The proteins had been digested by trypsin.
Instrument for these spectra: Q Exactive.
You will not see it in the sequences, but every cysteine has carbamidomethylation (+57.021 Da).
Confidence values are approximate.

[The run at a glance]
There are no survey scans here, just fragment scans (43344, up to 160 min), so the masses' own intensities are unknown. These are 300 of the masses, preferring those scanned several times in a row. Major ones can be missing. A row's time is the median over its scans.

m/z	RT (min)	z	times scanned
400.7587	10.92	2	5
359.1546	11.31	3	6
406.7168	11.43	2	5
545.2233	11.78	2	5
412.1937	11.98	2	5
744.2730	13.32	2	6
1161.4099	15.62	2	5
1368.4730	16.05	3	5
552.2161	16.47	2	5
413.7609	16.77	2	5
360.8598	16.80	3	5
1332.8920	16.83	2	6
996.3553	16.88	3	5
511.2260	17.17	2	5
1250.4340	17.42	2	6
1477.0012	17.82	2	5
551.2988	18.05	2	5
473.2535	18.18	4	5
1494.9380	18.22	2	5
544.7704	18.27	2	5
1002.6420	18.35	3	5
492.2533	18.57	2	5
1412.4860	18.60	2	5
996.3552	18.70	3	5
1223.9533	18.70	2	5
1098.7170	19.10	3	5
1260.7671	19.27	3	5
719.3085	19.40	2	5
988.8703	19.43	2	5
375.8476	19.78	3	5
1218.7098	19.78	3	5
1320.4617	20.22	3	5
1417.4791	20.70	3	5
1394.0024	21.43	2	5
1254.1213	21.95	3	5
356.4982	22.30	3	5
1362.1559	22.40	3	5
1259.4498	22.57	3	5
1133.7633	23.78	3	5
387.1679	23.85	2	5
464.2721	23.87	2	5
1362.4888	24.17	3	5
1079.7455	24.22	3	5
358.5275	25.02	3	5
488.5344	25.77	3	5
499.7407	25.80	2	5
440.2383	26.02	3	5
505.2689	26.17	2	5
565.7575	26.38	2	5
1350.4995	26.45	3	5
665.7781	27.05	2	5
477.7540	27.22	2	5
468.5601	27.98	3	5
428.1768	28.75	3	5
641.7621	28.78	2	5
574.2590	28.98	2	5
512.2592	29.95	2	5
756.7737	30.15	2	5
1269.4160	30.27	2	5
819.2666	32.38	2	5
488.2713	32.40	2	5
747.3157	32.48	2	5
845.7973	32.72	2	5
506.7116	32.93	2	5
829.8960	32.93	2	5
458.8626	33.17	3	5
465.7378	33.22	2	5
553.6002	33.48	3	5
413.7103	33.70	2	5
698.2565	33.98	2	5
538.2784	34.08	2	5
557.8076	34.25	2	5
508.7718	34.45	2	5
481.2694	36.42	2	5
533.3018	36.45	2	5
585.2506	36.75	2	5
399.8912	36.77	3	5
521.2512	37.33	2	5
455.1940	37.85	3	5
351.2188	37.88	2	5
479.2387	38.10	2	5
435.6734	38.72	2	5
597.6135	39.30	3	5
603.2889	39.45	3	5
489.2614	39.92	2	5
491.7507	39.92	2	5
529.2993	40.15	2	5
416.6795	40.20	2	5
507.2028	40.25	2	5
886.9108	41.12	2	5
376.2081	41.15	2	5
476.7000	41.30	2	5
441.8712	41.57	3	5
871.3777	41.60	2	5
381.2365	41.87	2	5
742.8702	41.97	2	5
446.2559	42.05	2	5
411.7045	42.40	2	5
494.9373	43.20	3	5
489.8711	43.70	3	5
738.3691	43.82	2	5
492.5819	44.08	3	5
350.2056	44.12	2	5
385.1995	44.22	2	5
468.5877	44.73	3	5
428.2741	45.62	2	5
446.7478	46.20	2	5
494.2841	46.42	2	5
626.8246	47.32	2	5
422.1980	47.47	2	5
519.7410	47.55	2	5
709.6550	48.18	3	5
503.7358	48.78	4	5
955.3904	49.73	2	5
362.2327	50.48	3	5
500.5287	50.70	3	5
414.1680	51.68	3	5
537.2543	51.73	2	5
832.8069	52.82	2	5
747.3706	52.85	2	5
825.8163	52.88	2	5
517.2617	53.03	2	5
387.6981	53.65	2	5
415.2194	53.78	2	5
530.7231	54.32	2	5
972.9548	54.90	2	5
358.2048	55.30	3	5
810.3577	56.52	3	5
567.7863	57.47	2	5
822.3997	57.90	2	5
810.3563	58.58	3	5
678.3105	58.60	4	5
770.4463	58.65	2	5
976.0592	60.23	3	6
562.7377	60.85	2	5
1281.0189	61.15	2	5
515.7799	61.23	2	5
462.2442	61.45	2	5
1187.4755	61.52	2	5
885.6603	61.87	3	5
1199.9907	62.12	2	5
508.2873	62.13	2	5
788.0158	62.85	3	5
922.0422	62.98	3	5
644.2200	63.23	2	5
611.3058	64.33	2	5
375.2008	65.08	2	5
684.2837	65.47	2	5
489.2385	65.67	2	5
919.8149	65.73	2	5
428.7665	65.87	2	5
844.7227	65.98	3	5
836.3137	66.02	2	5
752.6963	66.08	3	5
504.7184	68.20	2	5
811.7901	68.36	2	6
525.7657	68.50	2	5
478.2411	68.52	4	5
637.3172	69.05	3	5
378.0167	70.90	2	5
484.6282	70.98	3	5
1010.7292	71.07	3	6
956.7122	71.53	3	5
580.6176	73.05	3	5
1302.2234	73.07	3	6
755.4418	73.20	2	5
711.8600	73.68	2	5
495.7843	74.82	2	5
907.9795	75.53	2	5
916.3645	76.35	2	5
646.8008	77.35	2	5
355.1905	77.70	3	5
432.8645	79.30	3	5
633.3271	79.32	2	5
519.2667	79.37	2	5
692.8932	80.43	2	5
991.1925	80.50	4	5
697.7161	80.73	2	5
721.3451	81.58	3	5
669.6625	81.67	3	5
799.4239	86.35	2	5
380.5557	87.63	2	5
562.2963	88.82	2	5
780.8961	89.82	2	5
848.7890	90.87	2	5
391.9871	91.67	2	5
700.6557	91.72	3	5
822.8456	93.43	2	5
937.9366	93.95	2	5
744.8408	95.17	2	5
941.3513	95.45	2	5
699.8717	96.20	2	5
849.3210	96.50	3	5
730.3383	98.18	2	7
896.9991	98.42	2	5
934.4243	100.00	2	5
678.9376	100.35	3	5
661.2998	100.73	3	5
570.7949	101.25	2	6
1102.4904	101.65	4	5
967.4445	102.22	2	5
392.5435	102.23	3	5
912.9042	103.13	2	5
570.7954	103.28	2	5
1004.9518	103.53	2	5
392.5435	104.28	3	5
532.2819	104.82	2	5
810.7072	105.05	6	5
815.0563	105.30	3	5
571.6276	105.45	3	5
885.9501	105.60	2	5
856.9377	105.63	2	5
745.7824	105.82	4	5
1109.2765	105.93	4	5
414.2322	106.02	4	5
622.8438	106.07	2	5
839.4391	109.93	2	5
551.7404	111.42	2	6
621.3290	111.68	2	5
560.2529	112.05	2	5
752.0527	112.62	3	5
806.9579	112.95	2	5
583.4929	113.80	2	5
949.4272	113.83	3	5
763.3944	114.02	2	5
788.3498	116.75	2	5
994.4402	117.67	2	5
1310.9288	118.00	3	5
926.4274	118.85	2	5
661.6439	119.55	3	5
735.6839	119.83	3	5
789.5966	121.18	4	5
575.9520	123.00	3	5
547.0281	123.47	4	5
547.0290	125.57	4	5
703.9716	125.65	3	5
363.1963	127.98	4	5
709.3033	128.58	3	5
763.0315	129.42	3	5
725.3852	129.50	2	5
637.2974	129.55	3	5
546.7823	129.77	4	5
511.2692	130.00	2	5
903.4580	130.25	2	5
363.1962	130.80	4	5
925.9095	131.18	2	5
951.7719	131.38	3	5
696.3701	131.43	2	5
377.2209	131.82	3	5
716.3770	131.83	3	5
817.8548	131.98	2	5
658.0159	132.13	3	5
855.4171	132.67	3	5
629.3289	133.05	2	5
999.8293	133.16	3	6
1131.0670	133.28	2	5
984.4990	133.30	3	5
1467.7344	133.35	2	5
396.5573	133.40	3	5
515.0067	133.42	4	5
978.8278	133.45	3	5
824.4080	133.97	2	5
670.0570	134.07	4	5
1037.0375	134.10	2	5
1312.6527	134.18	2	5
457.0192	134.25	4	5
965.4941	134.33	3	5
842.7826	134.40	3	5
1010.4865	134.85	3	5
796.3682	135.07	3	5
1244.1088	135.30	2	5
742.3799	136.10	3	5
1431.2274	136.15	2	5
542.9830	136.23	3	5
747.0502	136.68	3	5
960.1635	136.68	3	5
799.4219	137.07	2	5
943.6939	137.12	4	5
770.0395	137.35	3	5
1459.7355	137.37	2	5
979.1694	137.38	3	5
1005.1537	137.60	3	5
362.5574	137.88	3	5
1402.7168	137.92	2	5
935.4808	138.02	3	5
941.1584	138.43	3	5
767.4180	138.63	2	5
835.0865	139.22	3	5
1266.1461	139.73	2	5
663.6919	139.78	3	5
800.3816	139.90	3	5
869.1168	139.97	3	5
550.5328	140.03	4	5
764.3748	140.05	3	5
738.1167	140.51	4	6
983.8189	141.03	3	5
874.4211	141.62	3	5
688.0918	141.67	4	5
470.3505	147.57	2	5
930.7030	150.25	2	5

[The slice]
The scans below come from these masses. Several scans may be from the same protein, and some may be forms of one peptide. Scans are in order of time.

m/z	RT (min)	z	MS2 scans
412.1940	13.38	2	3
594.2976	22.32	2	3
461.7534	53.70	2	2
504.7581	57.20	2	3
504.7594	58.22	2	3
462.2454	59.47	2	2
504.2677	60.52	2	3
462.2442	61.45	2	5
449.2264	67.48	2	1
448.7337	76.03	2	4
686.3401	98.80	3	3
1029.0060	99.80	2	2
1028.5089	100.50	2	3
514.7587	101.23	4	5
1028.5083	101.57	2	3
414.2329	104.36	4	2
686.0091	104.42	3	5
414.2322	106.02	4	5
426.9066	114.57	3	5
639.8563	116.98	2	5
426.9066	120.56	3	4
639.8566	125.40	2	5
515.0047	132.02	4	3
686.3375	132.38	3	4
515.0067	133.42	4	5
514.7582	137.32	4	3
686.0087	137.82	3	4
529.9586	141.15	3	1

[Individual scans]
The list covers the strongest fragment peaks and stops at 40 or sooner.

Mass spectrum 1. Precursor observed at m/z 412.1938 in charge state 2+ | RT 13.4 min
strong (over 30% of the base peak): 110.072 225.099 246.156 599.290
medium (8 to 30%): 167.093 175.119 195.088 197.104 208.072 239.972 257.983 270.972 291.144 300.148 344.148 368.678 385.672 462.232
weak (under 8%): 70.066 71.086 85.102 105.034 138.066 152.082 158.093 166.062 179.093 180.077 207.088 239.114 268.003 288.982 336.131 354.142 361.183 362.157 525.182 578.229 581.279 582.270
Possible sequences:
  SHHTDAR (prob. 99%)
What each peak is:
mz,ion
110.072,immonium H
158.093,y1-NH3
175.119,y1
197.104,a2
207.088,b2-H2O
225.099,b2
239.114,internal HT
246.156,y2
291.144,y5-H2O^2
300.148,y5^2
336.131,internal HTD-H2O
344.148,b3-H2O
354.142,internal HTD
361.183,y3
362.157,b3
368.678,y6^2
462.232,y4
578.229,b5
581.279,y5-H2O
599.290,y5

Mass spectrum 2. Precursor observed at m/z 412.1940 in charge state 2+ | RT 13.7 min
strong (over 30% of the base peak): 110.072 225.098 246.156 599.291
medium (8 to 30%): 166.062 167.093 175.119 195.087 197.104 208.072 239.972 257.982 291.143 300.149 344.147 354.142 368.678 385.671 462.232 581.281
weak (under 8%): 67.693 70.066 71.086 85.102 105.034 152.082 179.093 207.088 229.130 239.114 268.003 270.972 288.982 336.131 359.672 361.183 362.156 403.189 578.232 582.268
The same precursor as scan 1 and at about the same time. The peaks in common include scan 1's b5, y1, y2, y3, y4, y5, y5^2 and y6^2.
Possible sequences:
  SHHTDAR (prob. 99%)
What each peak is:
mz,ion
110.072,immonium H
175.119,y1
197.104,a2
207.088,b2-H2O
225.098,b2
229.130,y2-NH3
239.114,internal HT
246.156,y2
291.143,y5-H2O^2
300.149,y5^2
336.131,internal HTD-H2O
344.147,b3-H2O
354.142,internal HTD
359.672,y6-H2O^2
361.183,y3
362.156,b3
368.678,y6^2
403.189,prec-H2O^2
462.232,y4
578.232,b5
581.281,y5-H2O
582.268,y5-NH3
599.291,y5

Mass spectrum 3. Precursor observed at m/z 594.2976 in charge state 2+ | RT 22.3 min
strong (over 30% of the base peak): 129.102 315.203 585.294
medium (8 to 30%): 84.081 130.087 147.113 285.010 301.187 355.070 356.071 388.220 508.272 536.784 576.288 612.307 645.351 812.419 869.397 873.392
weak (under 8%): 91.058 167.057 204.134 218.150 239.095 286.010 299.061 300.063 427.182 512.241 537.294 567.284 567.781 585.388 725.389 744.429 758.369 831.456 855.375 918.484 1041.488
Possible sequences:
  DGPSSVSKDPAK (prob. 99%)
What each peak is:
mz,ion
84.081,immonium K-NH3
129.102,y1-H2O
130.087,y1-NH3
147.113,y1
218.150,y2
315.203,y3
508.272,y10^2
512.241,b11-H2O^2
536.784,y11^2
585.294,prec-H2O^2
645.351,y6
744.429,y7
758.369,b8
831.456,y8
855.375,b9-H2O
873.392,b9
918.484,y9
1041.488,b11

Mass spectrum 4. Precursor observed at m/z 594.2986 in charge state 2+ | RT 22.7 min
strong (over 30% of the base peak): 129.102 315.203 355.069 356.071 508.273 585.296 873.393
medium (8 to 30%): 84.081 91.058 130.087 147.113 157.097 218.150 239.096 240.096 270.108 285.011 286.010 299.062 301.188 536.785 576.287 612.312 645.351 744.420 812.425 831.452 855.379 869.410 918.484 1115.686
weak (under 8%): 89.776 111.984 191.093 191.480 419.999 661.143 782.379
Same precursor as scan 3 and at about the same time. The peaks in common include scan 3's y2, y3, y6, y7, y8, y9, y10^2 and y11^2.
Possible sequences:
  DGPSSVSKDPAK (prob. 99%)
What each peak is:
mz,ion
84.081,immonium K-NH3
129.102,y1-H2O
130.087,y1-NH3
147.113,y1
218.150,y2
270.108,b3
315.203,y3
508.273,y10^2
536.785,y11^2
585.296,prec-H2O^2
645.351,y6
744.420,y7
831.452,y8
855.379,b9-H2O
873.393,b9
918.484,y9

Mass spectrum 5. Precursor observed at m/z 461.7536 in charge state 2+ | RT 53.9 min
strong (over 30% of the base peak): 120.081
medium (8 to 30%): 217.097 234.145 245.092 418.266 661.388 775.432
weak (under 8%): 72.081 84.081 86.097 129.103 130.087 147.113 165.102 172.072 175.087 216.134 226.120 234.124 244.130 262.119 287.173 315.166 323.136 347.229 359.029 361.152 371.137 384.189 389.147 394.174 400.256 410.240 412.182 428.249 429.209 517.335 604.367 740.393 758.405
Possible sequences:
  FNGSVAISK (prob. 99%)
What each peak is:
mz,ion
72.081,immonium V
84.081,immonium K-NH3
86.097,immonium L/I
120.081,immonium F
129.103,y1-H2O
130.087,y1-NH3
147.113,y1
172.072,internal NG
216.134,y2-H2O
226.120,internal GSV-H2O
234.124,a2
234.145,y2
244.130,internal GSV
245.092,b2-NH3
262.119,b2
315.166,internal GSVA
347.229,y3
389.147,b4-NH3
400.256,y4-H2O
418.266,y4
517.335,y5
604.367,y6
661.388,y7
758.405,y8-NH3
775.432,y8

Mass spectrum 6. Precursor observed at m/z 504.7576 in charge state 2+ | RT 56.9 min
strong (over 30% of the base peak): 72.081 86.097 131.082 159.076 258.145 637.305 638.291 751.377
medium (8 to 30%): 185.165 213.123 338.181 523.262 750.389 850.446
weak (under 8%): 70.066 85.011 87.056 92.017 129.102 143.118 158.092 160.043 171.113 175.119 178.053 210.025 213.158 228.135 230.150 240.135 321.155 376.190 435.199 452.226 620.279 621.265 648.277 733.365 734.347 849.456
Possible sequences:
  SAVIN(deam)ANYR (prob. 99%)
What each peak is:
mz,ion
72.081,immonium V
86.097,immonium L/I
87.056,immonium N
131.082,a2
143.118,internal AV-CO
158.092,y1-NH3
159.076,b2
171.113,internal AV
175.119,y1
185.165,internal VI-CO
213.158,internal VI
230.150,a3
240.135,b3-H2O
258.145,b3
321.155,y2-NH3
338.181,y2
376.190,y6^2
435.199,y3-NH3
452.226,y3
523.262,y4
621.265,y5-NH3
638.291,y5
734.347,y6-NH3
751.377,y6
850.446,y7

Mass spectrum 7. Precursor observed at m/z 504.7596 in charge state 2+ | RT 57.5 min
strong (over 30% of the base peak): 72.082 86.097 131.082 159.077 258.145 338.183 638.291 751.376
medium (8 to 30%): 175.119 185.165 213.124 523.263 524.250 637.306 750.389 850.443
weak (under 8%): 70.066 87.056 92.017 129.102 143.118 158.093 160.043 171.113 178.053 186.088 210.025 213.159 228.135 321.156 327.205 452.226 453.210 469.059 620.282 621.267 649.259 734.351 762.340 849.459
Same precursor as scan 6. A modification may sit on another residue here, which would move the fragments between the two sites. Shared peaks include scan 6's b2, b3, y1, y2, y5, y6 and y7.
Possible sequences:
  SAVINAN(deam)YR (prob. 98%)
What each peak is:
mz,ion
72.082,immonium V
86.097,immonium L/I
87.056,immonium N
131.082,a2
143.118,internal AV-CO
158.093,y1-NH3
159.077,b2
171.113,internal AV
175.119,y1
185.165,internal VI-CO
186.088,internal NA
213.159,internal VI
228.135,internal IN
258.145,b3
321.156,y2-NH3
327.205,internal VIN
338.183,y2
453.210,y3
524.250,y4
621.267,y5-NH3
638.291,y5
734.351,y6-NH3
751.376,y6
850.443,y7

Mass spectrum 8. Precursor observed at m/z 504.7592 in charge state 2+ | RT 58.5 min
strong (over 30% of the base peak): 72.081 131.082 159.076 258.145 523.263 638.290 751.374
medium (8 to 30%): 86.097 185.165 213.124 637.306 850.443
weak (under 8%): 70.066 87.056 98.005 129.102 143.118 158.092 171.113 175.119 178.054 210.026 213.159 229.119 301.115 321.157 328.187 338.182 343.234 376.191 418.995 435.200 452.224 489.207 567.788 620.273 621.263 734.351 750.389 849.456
Same precursor as scan 7. A modification may sit on another residue here, which would move the fragments between the two sites. Recurring here: that scan's b2, b3, y1, y2, y5, y6 and y7.
Possible sequences:
  SAVIN(deam)ANYR (prob. 99%)
What each peak is:
mz,ion
72.081,immonium V
86.097,immonium L/I
87.056,immonium N
131.082,a2
143.118,internal AV-CO
158.092,y1-NH3
159.076,b2
171.113,internal AV
175.119,y1
185.165,internal VI-CO
213.159,internal VI
229.119,internal IN(deam)
258.145,b3
301.115,internal N(deam)AN
321.157,y2-NH3
328.187,internal VIN(deam)
338.182,y2
376.191,y6^2
435.200,y3-NH3
452.224,y3
523.263,y4
621.263,y5-NH3
638.290,y5
734.351,y6-NH3
751.374,y6
850.443,y7

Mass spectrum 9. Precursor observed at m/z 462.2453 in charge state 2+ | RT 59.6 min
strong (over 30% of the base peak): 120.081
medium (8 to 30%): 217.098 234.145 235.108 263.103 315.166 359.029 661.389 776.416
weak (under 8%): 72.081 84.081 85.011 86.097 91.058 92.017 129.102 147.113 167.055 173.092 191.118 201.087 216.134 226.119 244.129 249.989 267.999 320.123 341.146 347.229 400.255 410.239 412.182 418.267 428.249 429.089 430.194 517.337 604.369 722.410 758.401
Relative to scan 5, this peptide measures about 0.98 Da heavier. Recurring here: scan 5's y1, y2, y3, y4, y5, y6 and y7. Moved by the same mass: that scan's b2 to 263.103, y8 to 776.416.
Possible sequences:
  FN(deam)GSVAISK (prob. 99%)
What each peak is:
mz,ion
72.081,immonium V
84.081,immonium K-NH3
86.097,immonium L/I
120.081,immonium F
129.102,y1-H2O
147.113,y1
216.134,y2-H2O
226.119,internal GSV-H2O
234.145,y2
235.108,a2
244.129,internal GSV
263.103,b2
315.166,internal GSVA
320.123,b3
347.229,y3
400.255,y4-H2O
418.267,y4
517.337,y5
604.369,y6
661.389,y7
758.401,y8-H2O
776.416,y8

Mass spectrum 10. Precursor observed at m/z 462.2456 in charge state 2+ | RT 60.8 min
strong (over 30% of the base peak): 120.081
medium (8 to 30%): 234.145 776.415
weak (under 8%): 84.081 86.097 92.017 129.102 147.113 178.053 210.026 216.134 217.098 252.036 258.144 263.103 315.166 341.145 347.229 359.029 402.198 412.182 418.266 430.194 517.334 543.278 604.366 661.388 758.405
The same precursor as scan 9. Shared peaks include that scan's y1, y2, y3, y4, y5, y6, y7 and y8.
Possible sequences:
  FN(deam)GSVAISK (prob. 99%)
What each peak is:
mz,ion
84.081,immonium K-NH3
86.097,immonium L/I
120.081,immonium F
129.102,y1-H2O
147.113,y1
216.134,y2-H2O
234.145,y2
258.144,internal SVA
263.103,b2
315.166,internal GSVA
347.229,y3
418.266,y4
517.334,y5
604.366,y6
661.388,y7
758.405,y8-H2O
776.415,y8

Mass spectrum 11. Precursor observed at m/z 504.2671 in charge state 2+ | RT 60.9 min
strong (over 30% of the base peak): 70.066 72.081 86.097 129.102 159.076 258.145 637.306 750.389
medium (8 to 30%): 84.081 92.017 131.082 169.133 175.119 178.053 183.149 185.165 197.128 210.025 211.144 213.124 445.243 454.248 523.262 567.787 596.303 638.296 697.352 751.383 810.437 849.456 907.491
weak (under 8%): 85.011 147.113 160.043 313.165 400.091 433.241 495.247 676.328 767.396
Compared with scan 6, this peptide measures about 0.98 Da lighter. Recurring here: that scan's b2, b3, y1 and y4. Moved by the same mass: scan 6's y5 to 637.306, y6 to 750.389, y7 to 849.456.
Possible sequences:
  SAVINANYR (prob. 99%)
What each peak is:
mz,ion
72.081,immonium V
86.097,immonium L/I
131.082,a2
159.076,b2
175.119,y1
258.145,b3
523.262,y4
637.306,y5
750.389,y6
849.456,y7

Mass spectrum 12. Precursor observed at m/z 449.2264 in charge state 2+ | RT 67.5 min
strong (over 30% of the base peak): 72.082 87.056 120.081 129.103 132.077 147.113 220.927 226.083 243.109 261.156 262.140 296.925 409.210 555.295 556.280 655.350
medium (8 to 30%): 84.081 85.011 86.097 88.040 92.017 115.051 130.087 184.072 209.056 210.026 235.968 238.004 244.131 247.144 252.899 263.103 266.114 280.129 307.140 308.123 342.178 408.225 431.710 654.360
Possible sequences:
  NQVFFN(deam)K (prob. 95%)
What each peak is:
mz,ion
72.082,immonium V
84.081,immonium K-NH3
87.056,a1
120.081,immonium F
129.103,y1-H2O
130.087,y1-NH3
147.113,y1
226.083,b2-NH3
243.109,b2
244.131,y2-H2O
247.144,internal VF
262.140,y2
263.103,internal FN(deam)
342.178,b3
409.210,y3
556.280,y4
655.350,y5

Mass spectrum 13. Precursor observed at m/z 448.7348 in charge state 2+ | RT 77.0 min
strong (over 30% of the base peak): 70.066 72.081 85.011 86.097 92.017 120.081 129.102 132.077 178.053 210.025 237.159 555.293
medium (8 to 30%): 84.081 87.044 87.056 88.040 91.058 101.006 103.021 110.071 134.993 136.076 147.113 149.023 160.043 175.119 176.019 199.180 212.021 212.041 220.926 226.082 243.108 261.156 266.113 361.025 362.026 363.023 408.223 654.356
Relative to scan 12, the neutral mass is about 0.98 Da lighter. Shared peaks include that scan's b2 and y1. Shifted by that mass: scan 12's y2 to 261.156, y3 to 408.223, y4 to 555.293, y5 to 654.356.
Possible sequences:
  NQVFFNK (prob. 99%)
What each peak is:
mz,ion
72.081,immonium V
84.081,immonium K-NH3
87.056,a1
120.081,immonium F
129.102,y1-H2O
147.113,y1
226.082,b2-NH3
243.108,b2
261.156,y2
408.223,y3
555.293,y4
654.356,y5

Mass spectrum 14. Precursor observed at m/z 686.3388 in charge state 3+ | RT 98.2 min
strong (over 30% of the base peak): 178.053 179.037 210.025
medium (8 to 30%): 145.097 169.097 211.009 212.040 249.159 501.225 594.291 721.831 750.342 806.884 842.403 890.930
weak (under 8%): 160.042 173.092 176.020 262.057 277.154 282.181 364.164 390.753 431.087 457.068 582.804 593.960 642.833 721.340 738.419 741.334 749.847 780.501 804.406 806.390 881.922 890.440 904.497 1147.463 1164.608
Possible sequences:
  YLPAIGPVVKQDCN(deam)HCGK (prob. 70%)
  YLPAIGPVVKQ(deam)DCNHCGK (prob. 15%)
Too few site-determining ions to place the modification firmly.
What each peak is for the first candidate:
mz,ion
249.159,a2
277.154,b2
282.181,internal LPA
364.164,y3
501.225,y4
594.291,y16^3
721.831,y12^2
741.334,y13-H2O^2
750.342,y13^2
806.884,y14^2
842.403,y15^2
881.922,y16-H2O^2
890.930,y16^2
1147.463,y9

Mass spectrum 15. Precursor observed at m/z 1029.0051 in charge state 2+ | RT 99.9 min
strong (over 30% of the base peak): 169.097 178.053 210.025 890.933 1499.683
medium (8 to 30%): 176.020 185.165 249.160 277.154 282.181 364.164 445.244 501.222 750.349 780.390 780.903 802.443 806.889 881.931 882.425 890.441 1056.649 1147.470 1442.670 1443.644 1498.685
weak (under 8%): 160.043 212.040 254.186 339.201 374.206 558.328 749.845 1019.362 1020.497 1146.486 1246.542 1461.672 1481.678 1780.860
Possible sequences:
  YLPAIGPVVKQDCN(deam)HCGK (prob. 80%)
  YLPAIGPVVKQ(deam)DCNHCGK (prob. 15%)
Too few site-determining ions to place the modification firmly.
What each peak is for the first candidate:
mz,ion
169.097,internal PA
249.160,a2
277.154,b2
282.181,internal LPA
364.164,y3
374.206,b3
445.244,b4
501.222,y4
558.328,b5
750.349,y13^2
806.889,y14^2
881.931,y16-H2O^2
882.425,y16-NH3^2
890.933,y16^2
1019.362,y8
1020.497,prec-NH3^2
1147.470,y9
1246.542,y10
1442.670,y12
1481.678,y13-H2O
1499.683,y13
1780.860,y16

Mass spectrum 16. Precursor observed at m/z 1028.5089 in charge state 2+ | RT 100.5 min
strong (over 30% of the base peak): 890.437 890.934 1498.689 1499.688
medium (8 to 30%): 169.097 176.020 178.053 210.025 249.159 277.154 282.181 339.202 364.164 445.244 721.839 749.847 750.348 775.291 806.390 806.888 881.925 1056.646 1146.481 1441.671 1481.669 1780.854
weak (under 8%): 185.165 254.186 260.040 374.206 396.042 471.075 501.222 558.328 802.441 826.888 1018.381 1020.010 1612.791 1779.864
Possible sequences:
  YLPAIGPVVKQDCNHCGK (prob. 99%)
What each peak is:
mz,ion
169.097,internal PA
249.159,a2
277.154,b2
282.181,internal LPA
339.202,internal PAIG
364.164,y3
374.206,b3
445.244,b4
501.222,y4
558.328,b5
749.847,y13^2
750.348,y13^2 isotope
775.291,y6
806.390,y14^2
806.888,y14^2 isotope
881.925,y16-NH3^2
890.437,y16^2
890.934,y16^2 isotope
1018.381,y8
1146.481,y9
1441.671,y12
1481.669,y13-NH3
1498.689,y13
1499.688,y13 isotope
1779.864,y16
1780.854,y16 isotope

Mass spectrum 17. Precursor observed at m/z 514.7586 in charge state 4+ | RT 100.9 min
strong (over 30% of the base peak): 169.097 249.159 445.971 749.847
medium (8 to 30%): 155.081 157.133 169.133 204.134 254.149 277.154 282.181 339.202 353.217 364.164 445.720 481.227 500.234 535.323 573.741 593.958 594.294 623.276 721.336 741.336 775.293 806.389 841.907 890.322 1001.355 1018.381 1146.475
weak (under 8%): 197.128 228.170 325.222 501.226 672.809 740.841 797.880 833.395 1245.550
The same neutral mass as scan 16, at another charge and at about the same time. Recurring here: scan 16's b2, y3, y4, y6, y8, y9, y13^2 and y14^2.
Possible sequences:
  YLPAIGPVVKQDCNHCGK (prob. 99%)
What each peak is:
mz,ion
155.081,internal GP
169.097,internal PA
169.133,internal PV-CO
197.128,internal PV
204.134,y2
228.170,internal VK
249.159,a2
254.149,internal GPV
277.154,b2
282.181,internal LPA
339.202,internal PAIG
353.217,internal GPVV
364.164,y3
445.720,y16^4
445.971,y16^4 isotope
481.227,y12^3
500.234,y13^3
501.226,y4
535.323,internal PAIGPV
573.741,y9^2
593.958,y16^3
594.294,y16^3 isotope
623.276,y10^2
672.809,y11^2
721.336,y12^2
740.841,y13-H2O^2
741.336,y13-NH3^2
749.847,y13^2
775.293,y6
797.880,y14-NH3^2
806.389,y14^2
833.395,y15-NH3^2
841.907,y15^2
890.322,y7
1001.355,y8-NH3
1018.381,y8
1146.475,y9
1245.550,y10

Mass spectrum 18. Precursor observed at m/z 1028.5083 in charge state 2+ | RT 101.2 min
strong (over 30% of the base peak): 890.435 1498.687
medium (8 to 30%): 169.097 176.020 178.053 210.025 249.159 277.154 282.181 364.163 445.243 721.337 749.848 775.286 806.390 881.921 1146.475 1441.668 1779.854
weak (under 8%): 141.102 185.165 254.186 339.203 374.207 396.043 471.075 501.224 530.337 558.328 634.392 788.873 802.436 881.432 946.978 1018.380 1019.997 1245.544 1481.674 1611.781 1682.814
The same precursor as scan 16. Recurring here: scan 16's y8, y9, y12, y13, y13^2, y14^2, y16 and y16^2.
Possible sequences:
  YLPAIGPVVKQDCNHCGK (prob. 99%)
What each peak is:
mz,ion
141.102,internal PA-CO
169.097,internal PA
249.159,a2
277.154,b2
282.181,internal LPA
339.203,internal PAIG
364.163,y3
374.207,b3
445.243,b4
501.224,y4
530.337,a5
558.328,b5
721.337,y12^2
749.848,y13^2
806.390,y14^2
881.432,y16-H2O^2
881.921,y16-NH3^2
890.435,y16^2
946.978,y17^2
1018.380,y8
1019.997,prec-NH3^2
1146.475,y9
1245.544,y10
1441.668,y12
1481.674,y13-NH3
1498.687,y13
1611.781,y14
1682.814,y15
1779.854,y16

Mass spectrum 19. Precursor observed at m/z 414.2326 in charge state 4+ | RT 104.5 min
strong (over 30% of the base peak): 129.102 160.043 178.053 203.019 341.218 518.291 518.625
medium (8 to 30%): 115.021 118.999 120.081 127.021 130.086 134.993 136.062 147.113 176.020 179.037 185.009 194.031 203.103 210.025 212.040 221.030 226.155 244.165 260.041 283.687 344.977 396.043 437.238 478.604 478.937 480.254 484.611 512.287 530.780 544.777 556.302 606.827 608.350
Possible sequences:
  TTERFAPREPKPPK (prob. 99%)
What each peak is:
mz,ion
120.081,immonium F
129.102,y1-H2O
130.086,y1-NH3
147.113,y1
203.103,b2
226.155,y2-H2O
244.165,y2
283.687,y5^2
341.218,y3
480.254,b8^2
484.611,y12^3
518.291,y13^3
518.625,y13^3 isotope
544.777,b9^2
608.350,internal PREPK

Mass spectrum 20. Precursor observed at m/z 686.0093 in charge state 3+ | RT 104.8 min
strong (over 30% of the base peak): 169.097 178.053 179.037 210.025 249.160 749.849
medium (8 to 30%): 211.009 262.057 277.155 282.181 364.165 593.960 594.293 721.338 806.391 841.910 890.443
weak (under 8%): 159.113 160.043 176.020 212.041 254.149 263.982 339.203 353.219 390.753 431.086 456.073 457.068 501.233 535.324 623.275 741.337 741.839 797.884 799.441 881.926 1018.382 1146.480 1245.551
The same neutral mass as scan 17, at another charge, but 4 min later. Recurring here: scan 17's y9, y10, y10^2, y12^2, y13^2, y14^2, y15^2 and y16^3.
Possible sequences:
  YLPAIGPVVKQDCNHCGK (prob. 99%)
What each peak is:
mz,ion
249.160,a2
254.149,internal GPV
277.155,b2
282.181,internal LPA
339.203,internal PAIG
353.219,internal GPVV
364.165,y3
535.324,internal PAIGPV
593.960,y16^3
594.293,y16^3 isotope
623.275,y10^2
721.338,y12^2
741.337,y13-NH3^2
741.839,y13-NH3^2 isotope
749.849,y13^2
797.884,y14-NH3^2
806.391,y14^2
841.910,y15^2
881.926,y16-NH3^2
890.443,y16^2
1018.382,y8
1146.480,y9
1245.551,y10

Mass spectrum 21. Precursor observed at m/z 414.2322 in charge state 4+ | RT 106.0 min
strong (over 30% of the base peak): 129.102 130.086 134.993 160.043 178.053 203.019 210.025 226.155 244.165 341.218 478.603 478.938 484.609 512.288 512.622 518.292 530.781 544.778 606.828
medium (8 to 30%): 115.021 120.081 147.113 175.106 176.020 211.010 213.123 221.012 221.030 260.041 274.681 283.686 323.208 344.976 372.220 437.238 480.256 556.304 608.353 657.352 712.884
The same precursor as scan 19. The peaks in common include scan 19's b8^2, b9^2, y1, y2, y3, y5^2, y12^3 and y13^3.
Possible sequences:
  TTERFAPREPKPPK (prob. 99%)
What each peak is:
mz,ion
120.081,immonium F
129.102,y1-H2O
130.086,y1-NH3
147.113,y1
175.106,a2
226.155,y2-H2O
244.165,y2
283.686,y5^2
323.208,y3-H2O
341.218,y3
480.256,b8^2
484.609,y12^3
518.292,y13^3
544.778,b9^2
608.353,internal PREPK
657.352,b11^2

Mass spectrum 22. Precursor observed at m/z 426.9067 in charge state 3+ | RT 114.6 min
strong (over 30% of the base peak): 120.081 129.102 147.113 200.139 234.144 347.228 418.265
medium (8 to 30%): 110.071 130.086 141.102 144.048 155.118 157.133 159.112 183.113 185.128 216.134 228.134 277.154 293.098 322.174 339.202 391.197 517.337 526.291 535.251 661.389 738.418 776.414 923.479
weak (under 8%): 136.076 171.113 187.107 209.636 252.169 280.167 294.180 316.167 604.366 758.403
Relative to scan 10, the neutral mass is about 355.22 Da heavier. The peaks in common include scan 10's y1, y2, y3, y4, y5, y6, y7 and y8.
Possible sequences:
  NIKFN(deam)GSVAISK (prob. 99%)
What each peak is:
mz,ion
120.081,immonium F
129.102,y1-H2O
130.086,y1-NH3
147.113,y1
157.133,internal AI-CO
159.112,internal SV-CO
171.113,internal VA
185.128,internal AI
187.107,internal SV
200.139,a2
209.636,y4^2
216.134,y2-H2O
228.134,b2
234.144,y2
339.202,b3-NH3
347.228,y3
391.197,internal KFN(deam)
418.265,y4
517.337,y5
526.291,y10^2
604.366,y6
661.389,y7
758.403,y8-H2O
776.414,y8
923.479,y9

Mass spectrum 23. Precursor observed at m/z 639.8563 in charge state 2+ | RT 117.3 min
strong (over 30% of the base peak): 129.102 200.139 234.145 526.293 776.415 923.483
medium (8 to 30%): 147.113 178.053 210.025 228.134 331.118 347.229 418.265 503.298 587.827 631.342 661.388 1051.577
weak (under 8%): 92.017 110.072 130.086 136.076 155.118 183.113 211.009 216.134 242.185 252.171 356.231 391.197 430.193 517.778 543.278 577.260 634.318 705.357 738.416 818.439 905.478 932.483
Same neutral mass as scan 22, in a different charge state, but 3 min later. Shared peaks include scan 22's y1, y2, y3, y4, y7, y8, y9 and y10^2.
Possible sequences:
  NIKFN(deam)GSVAISK (prob. 99%)
What each peak is:
mz,ion
129.102,y1-H2O
130.086,y1-NH3
147.113,y1
200.139,a2
216.134,y2-H2O
228.134,b2
234.145,y2
242.185,internal IK
347.229,y3
356.231,b3
391.197,internal KFN(deam)
418.265,y4
503.298,b4
517.778,y10-NH3^2
526.293,y10^2
631.342,prec-NH3^2
661.388,y7
776.415,y8
905.478,y9-H2O
923.483,y9
932.483,b9
1051.577,y10

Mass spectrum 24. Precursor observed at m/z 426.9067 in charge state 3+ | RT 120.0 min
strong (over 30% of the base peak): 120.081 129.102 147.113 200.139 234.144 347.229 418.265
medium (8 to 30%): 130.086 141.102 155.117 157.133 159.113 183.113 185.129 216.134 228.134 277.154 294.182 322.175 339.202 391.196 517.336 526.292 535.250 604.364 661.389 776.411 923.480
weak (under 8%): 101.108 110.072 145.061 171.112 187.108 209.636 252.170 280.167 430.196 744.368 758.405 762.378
Same precursor as scan 22, but 5 min later. The peaks in common include that scan's y4, y4^2, y5, y6, y7, y8, y9 and y10^2.
Possible sequences:
  NIKFN(deam)GSVAISK (prob. 99%)
What each peak is:
mz,ion
101.108,immonium K
120.081,immonium F
129.102,y1-H2O
130.086,y1-NH3
145.061,internal GS
147.113,y1
157.133,internal AI-CO
159.113,internal SV-CO
171.112,internal VA
185.129,internal AI
187.108,internal SV
200.139,a2
209.636,y4^2
216.134,y2-H2O
228.134,b2
234.144,y2
339.202,b3-NH3
347.229,y3
391.196,internal KFN(deam)
418.265,y4
517.336,y5
526.292,y10^2
604.364,y6
661.389,y7
744.368,b7-H2O
758.405,y8-H2O
762.378,b7
776.411,y8
923.480,y9

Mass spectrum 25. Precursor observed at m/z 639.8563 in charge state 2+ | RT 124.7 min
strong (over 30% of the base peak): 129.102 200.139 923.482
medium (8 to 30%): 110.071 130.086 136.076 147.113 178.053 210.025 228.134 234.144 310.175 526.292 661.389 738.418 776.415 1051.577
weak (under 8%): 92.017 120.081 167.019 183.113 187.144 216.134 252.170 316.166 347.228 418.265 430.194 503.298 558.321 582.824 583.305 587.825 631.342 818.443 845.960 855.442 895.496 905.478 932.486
Same precursor as scan 23, but 7 min later. Recurring here: scan 23's y2, y3, y4, y7, y8, y9, y10 and y10^2.
Possible sequences:
  NIKFN(deam)GSVAISK (prob. 99%)
What each peak is:
mz,ion
120.081,immonium F
129.102,y1-H2O
130.086,y1-NH3
147.113,y1
200.139,a2
216.134,y2-H2O
228.134,b2
234.144,y2
347.228,y3
418.265,y4
503.298,b4
526.292,y10^2
631.342,prec-NH3^2
661.389,y7
776.415,y8
905.478,y9-H2O
923.482,y9
932.486,b9
1051.577,y10

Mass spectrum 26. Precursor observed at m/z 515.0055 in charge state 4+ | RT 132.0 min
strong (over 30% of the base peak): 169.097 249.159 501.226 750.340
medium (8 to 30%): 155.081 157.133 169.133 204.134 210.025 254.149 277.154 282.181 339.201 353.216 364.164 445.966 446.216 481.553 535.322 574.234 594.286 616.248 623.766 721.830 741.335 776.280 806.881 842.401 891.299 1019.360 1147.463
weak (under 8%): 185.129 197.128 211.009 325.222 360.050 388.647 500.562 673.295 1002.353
Against scan 20, this peptide measures about 0.99 Da heavier. The peaks in common include scan 20's b2 and y3. Shifted by that mass, divided by the ion's charge: that scan's y8 to 1019.360, y9 to 1147.463, y10^2 to 623.766, y12^2 to 721.830, y13^2 to 750.340.
Possible sequences:
  YLPAIGPVVKQDCN(deam)HCGK (prob. 99%)
What each peak is:
mz,ion
155.081,internal GP
157.133,internal AI-CO
169.097,internal PA
169.133,internal PV-CO
185.129,internal AI
197.128,internal PV
204.134,y2
249.159,a2
254.149,internal GPV
277.154,b2
282.181,internal LPA
339.201,internal PAIG
353.216,internal GPVV
364.164,y3
388.647,y6^2
445.966,y16^4
446.216,y16^4 isotope
481.553,y12^3
500.562,y13^3
501.226,y4
535.322,internal PAIGPV
574.234,y9^2
594.286,y16^3
616.248,y5
623.766,y10^2
673.295,y11^2
721.830,y12^2
741.335,y13-H2O^2
750.340,y13^2
776.280,y6
806.881,y14^2
842.401,y15^2
891.299,y7
1002.353,y8-NH3
1019.360,y8
1147.463,y9

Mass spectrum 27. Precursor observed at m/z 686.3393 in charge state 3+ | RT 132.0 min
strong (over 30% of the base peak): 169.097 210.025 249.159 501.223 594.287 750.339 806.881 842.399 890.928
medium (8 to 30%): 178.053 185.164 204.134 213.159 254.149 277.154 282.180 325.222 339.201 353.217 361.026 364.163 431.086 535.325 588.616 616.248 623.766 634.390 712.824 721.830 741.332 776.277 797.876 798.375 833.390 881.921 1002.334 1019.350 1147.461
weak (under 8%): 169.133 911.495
The same neutral mass as scan 26, in a different charge state and at about the same time. Recurring here: that scan's y6, y9, y10^2, y12^2, y13^2, y14^2, y15^2 and y16^3.
Possible sequences:
  YLPAIGPVVKQDCN(deam)HCGK (prob. 99%)
What each peak is:
mz,ion
169.097,internal PA
204.134,y2
249.159,a2
254.149,internal GPV
277.154,b2
282.180,internal LPA
339.201,internal PAIG
353.217,internal GPVV
364.163,y3
501.223,y4
535.325,internal PAIGPV
594.287,y16^3
616.248,y5
623.766,y10^2
712.824,y12-H2O^2
721.830,y12^2
741.332,y13-H2O^2
750.339,y13^2
776.277,y6
797.876,y14-H2O^2
798.375,y14-NH3^2
806.881,y14^2
833.390,y15-H2O^2
842.399,y15^2
881.921,y16-H2O^2
890.928,y16^2
1002.334,y8-NH3
1147.461,y9

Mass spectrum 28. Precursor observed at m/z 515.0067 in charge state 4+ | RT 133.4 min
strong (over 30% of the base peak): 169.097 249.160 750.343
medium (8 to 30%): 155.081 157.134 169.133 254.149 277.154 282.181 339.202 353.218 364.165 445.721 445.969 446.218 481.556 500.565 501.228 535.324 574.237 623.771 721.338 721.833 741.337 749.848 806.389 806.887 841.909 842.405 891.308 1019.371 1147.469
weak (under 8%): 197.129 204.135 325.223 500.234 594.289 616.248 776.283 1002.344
Same neutral mass as scan 27, in a different charge state. Shared peaks include that scan's y6, y9, y10^2, y12^2, y13^2, y14^2, y15^2 and y16^3.
Possible sequences:
  YLPAIGPVVKQDCN(deam)HCGK (prob. 90%)
What each peak is:
mz,ion
155.081,internal GP
169.097,internal PA
169.133,internal PV-CO
197.129,internal PV
204.135,y2
249.160,a2
254.149,internal GPV
277.154,b2
282.181,internal LPA
339.202,internal PAIG
353.218,internal GPVV
364.165,y3
445.969,y16^4
446.218,y16^4 isotope
481.556,y12^3
500.565,y13^3
501.228,y4
535.324,internal PAIGPV
574.237,y9^2
594.289,y16^3
616.248,y5
623.771,y10^2
721.833,y12^2
741.337,y13-H2O^2
750.343,y13^2
776.283,y6
806.887,y14^2
842.405,y15^2
891.308,y7
1002.344,y8-NH3
1019.371,y8
1147.469,y9

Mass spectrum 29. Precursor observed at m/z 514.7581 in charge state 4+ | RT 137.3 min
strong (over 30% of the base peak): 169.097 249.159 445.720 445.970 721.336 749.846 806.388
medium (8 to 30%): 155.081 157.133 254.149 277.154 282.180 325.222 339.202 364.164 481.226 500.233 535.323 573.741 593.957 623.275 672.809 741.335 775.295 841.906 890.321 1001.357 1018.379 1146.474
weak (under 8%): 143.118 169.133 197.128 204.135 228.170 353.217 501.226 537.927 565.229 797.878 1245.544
Same neutral mass as scan 16, in a different charge state, but 37 min later. The peaks in common include scan 16's b2, y3, y4, y6, y8, y9, y13^2 and y14^2.
Possible sequences:
  YLPAIGPVVKQDCNHCGK (prob. 99%)
What each peak is:
mz,ion
155.081,internal GP
169.097,internal PA
169.133,internal PV-CO
197.128,internal PV
204.135,y2
228.170,internal VK
249.159,a2
254.149,internal GPV
277.154,b2
282.180,internal LPA
339.202,internal PAIG
353.217,internal GPVV
364.164,y3
445.720,y16^4
445.970,y16^4 isotope
481.226,y12^3
500.233,y13^3
501.226,y4
535.323,internal PAIGPV
537.927,y14^3
565.229,y9-NH3^2
573.741,y9^2
593.957,y16^3
623.275,y10^2
672.809,y11^2
721.336,y12^2
741.335,y13-NH3^2
749.846,y13^2
775.295,y6
797.878,y14-NH3^2
806.388,y14^2
841.906,y15^2
890.321,y7
1001.357,y8-NH3
1018.379,y8
1146.474,y9
1245.544,y10

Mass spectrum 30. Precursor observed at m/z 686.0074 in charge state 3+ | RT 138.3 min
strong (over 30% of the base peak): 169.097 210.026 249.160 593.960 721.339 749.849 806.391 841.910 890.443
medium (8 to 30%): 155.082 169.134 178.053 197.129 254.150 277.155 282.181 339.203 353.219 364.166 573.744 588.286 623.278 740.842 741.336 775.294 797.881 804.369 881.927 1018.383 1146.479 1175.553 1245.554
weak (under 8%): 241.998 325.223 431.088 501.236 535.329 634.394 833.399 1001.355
Same neutral mass as scan 18, at another charge, but 37 min later. Shared peaks include that scan's y3, y8, y9, y10, y12^2, y13^2, y14^2 and y16^2.
Possible sequences:
  YLPAIGPVVKQDCNHCGK (prob. 99%)
What each peak is:
mz,ion
155.082,internal GP
169.097,internal PA
169.134,internal PV-CO
197.129,internal PV
249.160,a2
254.150,internal GPV
277.155,b2
282.181,internal LPA
339.203,internal PAIG
353.219,internal GPVV
364.166,y3
535.329,internal PAIGPV
573.744,y9^2
593.960,y16^3
623.278,y10^2
721.339,y12^2
740.842,y13-H2O^2
741.336,y13-NH3^2
749.849,y13^2
775.294,y6
797.881,y14-NH3^2
806.391,y14^2
833.399,y15-NH3^2
841.910,y15^2
881.927,y16-NH3^2
890.443,y16^2
1001.355,y8-NH3
1018.383,y8
1146.479,y9
1245.554,y10

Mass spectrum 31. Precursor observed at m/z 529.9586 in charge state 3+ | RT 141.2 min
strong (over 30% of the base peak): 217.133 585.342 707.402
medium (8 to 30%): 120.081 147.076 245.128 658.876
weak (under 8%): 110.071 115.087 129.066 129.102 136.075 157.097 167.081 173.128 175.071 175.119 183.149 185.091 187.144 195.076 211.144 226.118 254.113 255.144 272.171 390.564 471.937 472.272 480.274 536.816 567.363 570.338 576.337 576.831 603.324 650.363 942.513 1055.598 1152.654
Possible sequences:
  SSPFPLSLRPFSPR (prob. 99%)
What each peak is:
mz,ion
120.081,immonium F
147.076,a2
157.097,internal SP-CO
167.081,internal SP-H2O
175.071,b2
175.119,y1
183.149,internal PL-CO
185.091,internal SP
211.144,internal PL
245.128,y4-NH3^2
254.113,b3-H2O
255.144,y2-NH3
272.171,y2
471.937,y12^3
472.272,y12^3 isotope
480.274,y8^2
536.816,y9^2
567.363,internal PLSLR
576.337,y10-H2O^2
576.831,y10-NH3^2
585.342,y10^2
603.324,y5
650.363,y11-NH3^2
658.876,y11^2
707.402,y12^2
942.513,y8-NH3
1055.598,y9-NH3
1152.654,y10-NH3

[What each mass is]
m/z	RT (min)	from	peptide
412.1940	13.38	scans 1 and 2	SHHTDAR
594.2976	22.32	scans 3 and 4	DGPSSVSKDPAK
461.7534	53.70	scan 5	FNGSVAISK
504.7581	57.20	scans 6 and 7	SAVIN(deam)ANYR
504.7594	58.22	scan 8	SAVIN(deam)ANYR
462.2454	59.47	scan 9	FN(deam)GSVAISK
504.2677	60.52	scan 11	SAVINANYR
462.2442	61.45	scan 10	FN(deam)GSVAISK
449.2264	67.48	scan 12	NQVFFN(deam)K
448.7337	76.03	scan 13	NQVFFNK
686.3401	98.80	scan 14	YLPAIGPVVKQDCN(deam)HCGK (site uncertain)
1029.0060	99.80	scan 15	YLPAIGPVVKQDCN(deam)HCGK (site uncertain)
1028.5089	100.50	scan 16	YLPAIGPVVKQDCNHCGK
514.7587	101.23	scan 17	YLPAIGPVVKQDCNHCGK
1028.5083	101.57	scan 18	YLPAIGPVVKQDCNHCGK
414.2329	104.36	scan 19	TTERFAPREPKPPK
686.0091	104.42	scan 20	YLPAIGPVVKQDCNHCGK
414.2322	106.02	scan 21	TTERFAPREPKPPK
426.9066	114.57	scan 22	NIKFN(deam)GSVAISK
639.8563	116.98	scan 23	NIKFN(deam)GSVAISK
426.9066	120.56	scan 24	NIKFN(deam)GSVAISK
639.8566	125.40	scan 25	NIKFN(deam)GSVAISK
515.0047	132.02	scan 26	YLPAIGPVVKQDCN(deam)HCGK
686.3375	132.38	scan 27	YLPAIGPVVKQDCN(deam)HCGK
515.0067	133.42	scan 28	YLPAIGPVVKQDCN(deam)HCGK
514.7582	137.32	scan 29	YLPAIGPVVKQDCNHCGK
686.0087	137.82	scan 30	YLPAIGPVVKQDCNHCGK
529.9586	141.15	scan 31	SSPFPLSLRPFSPR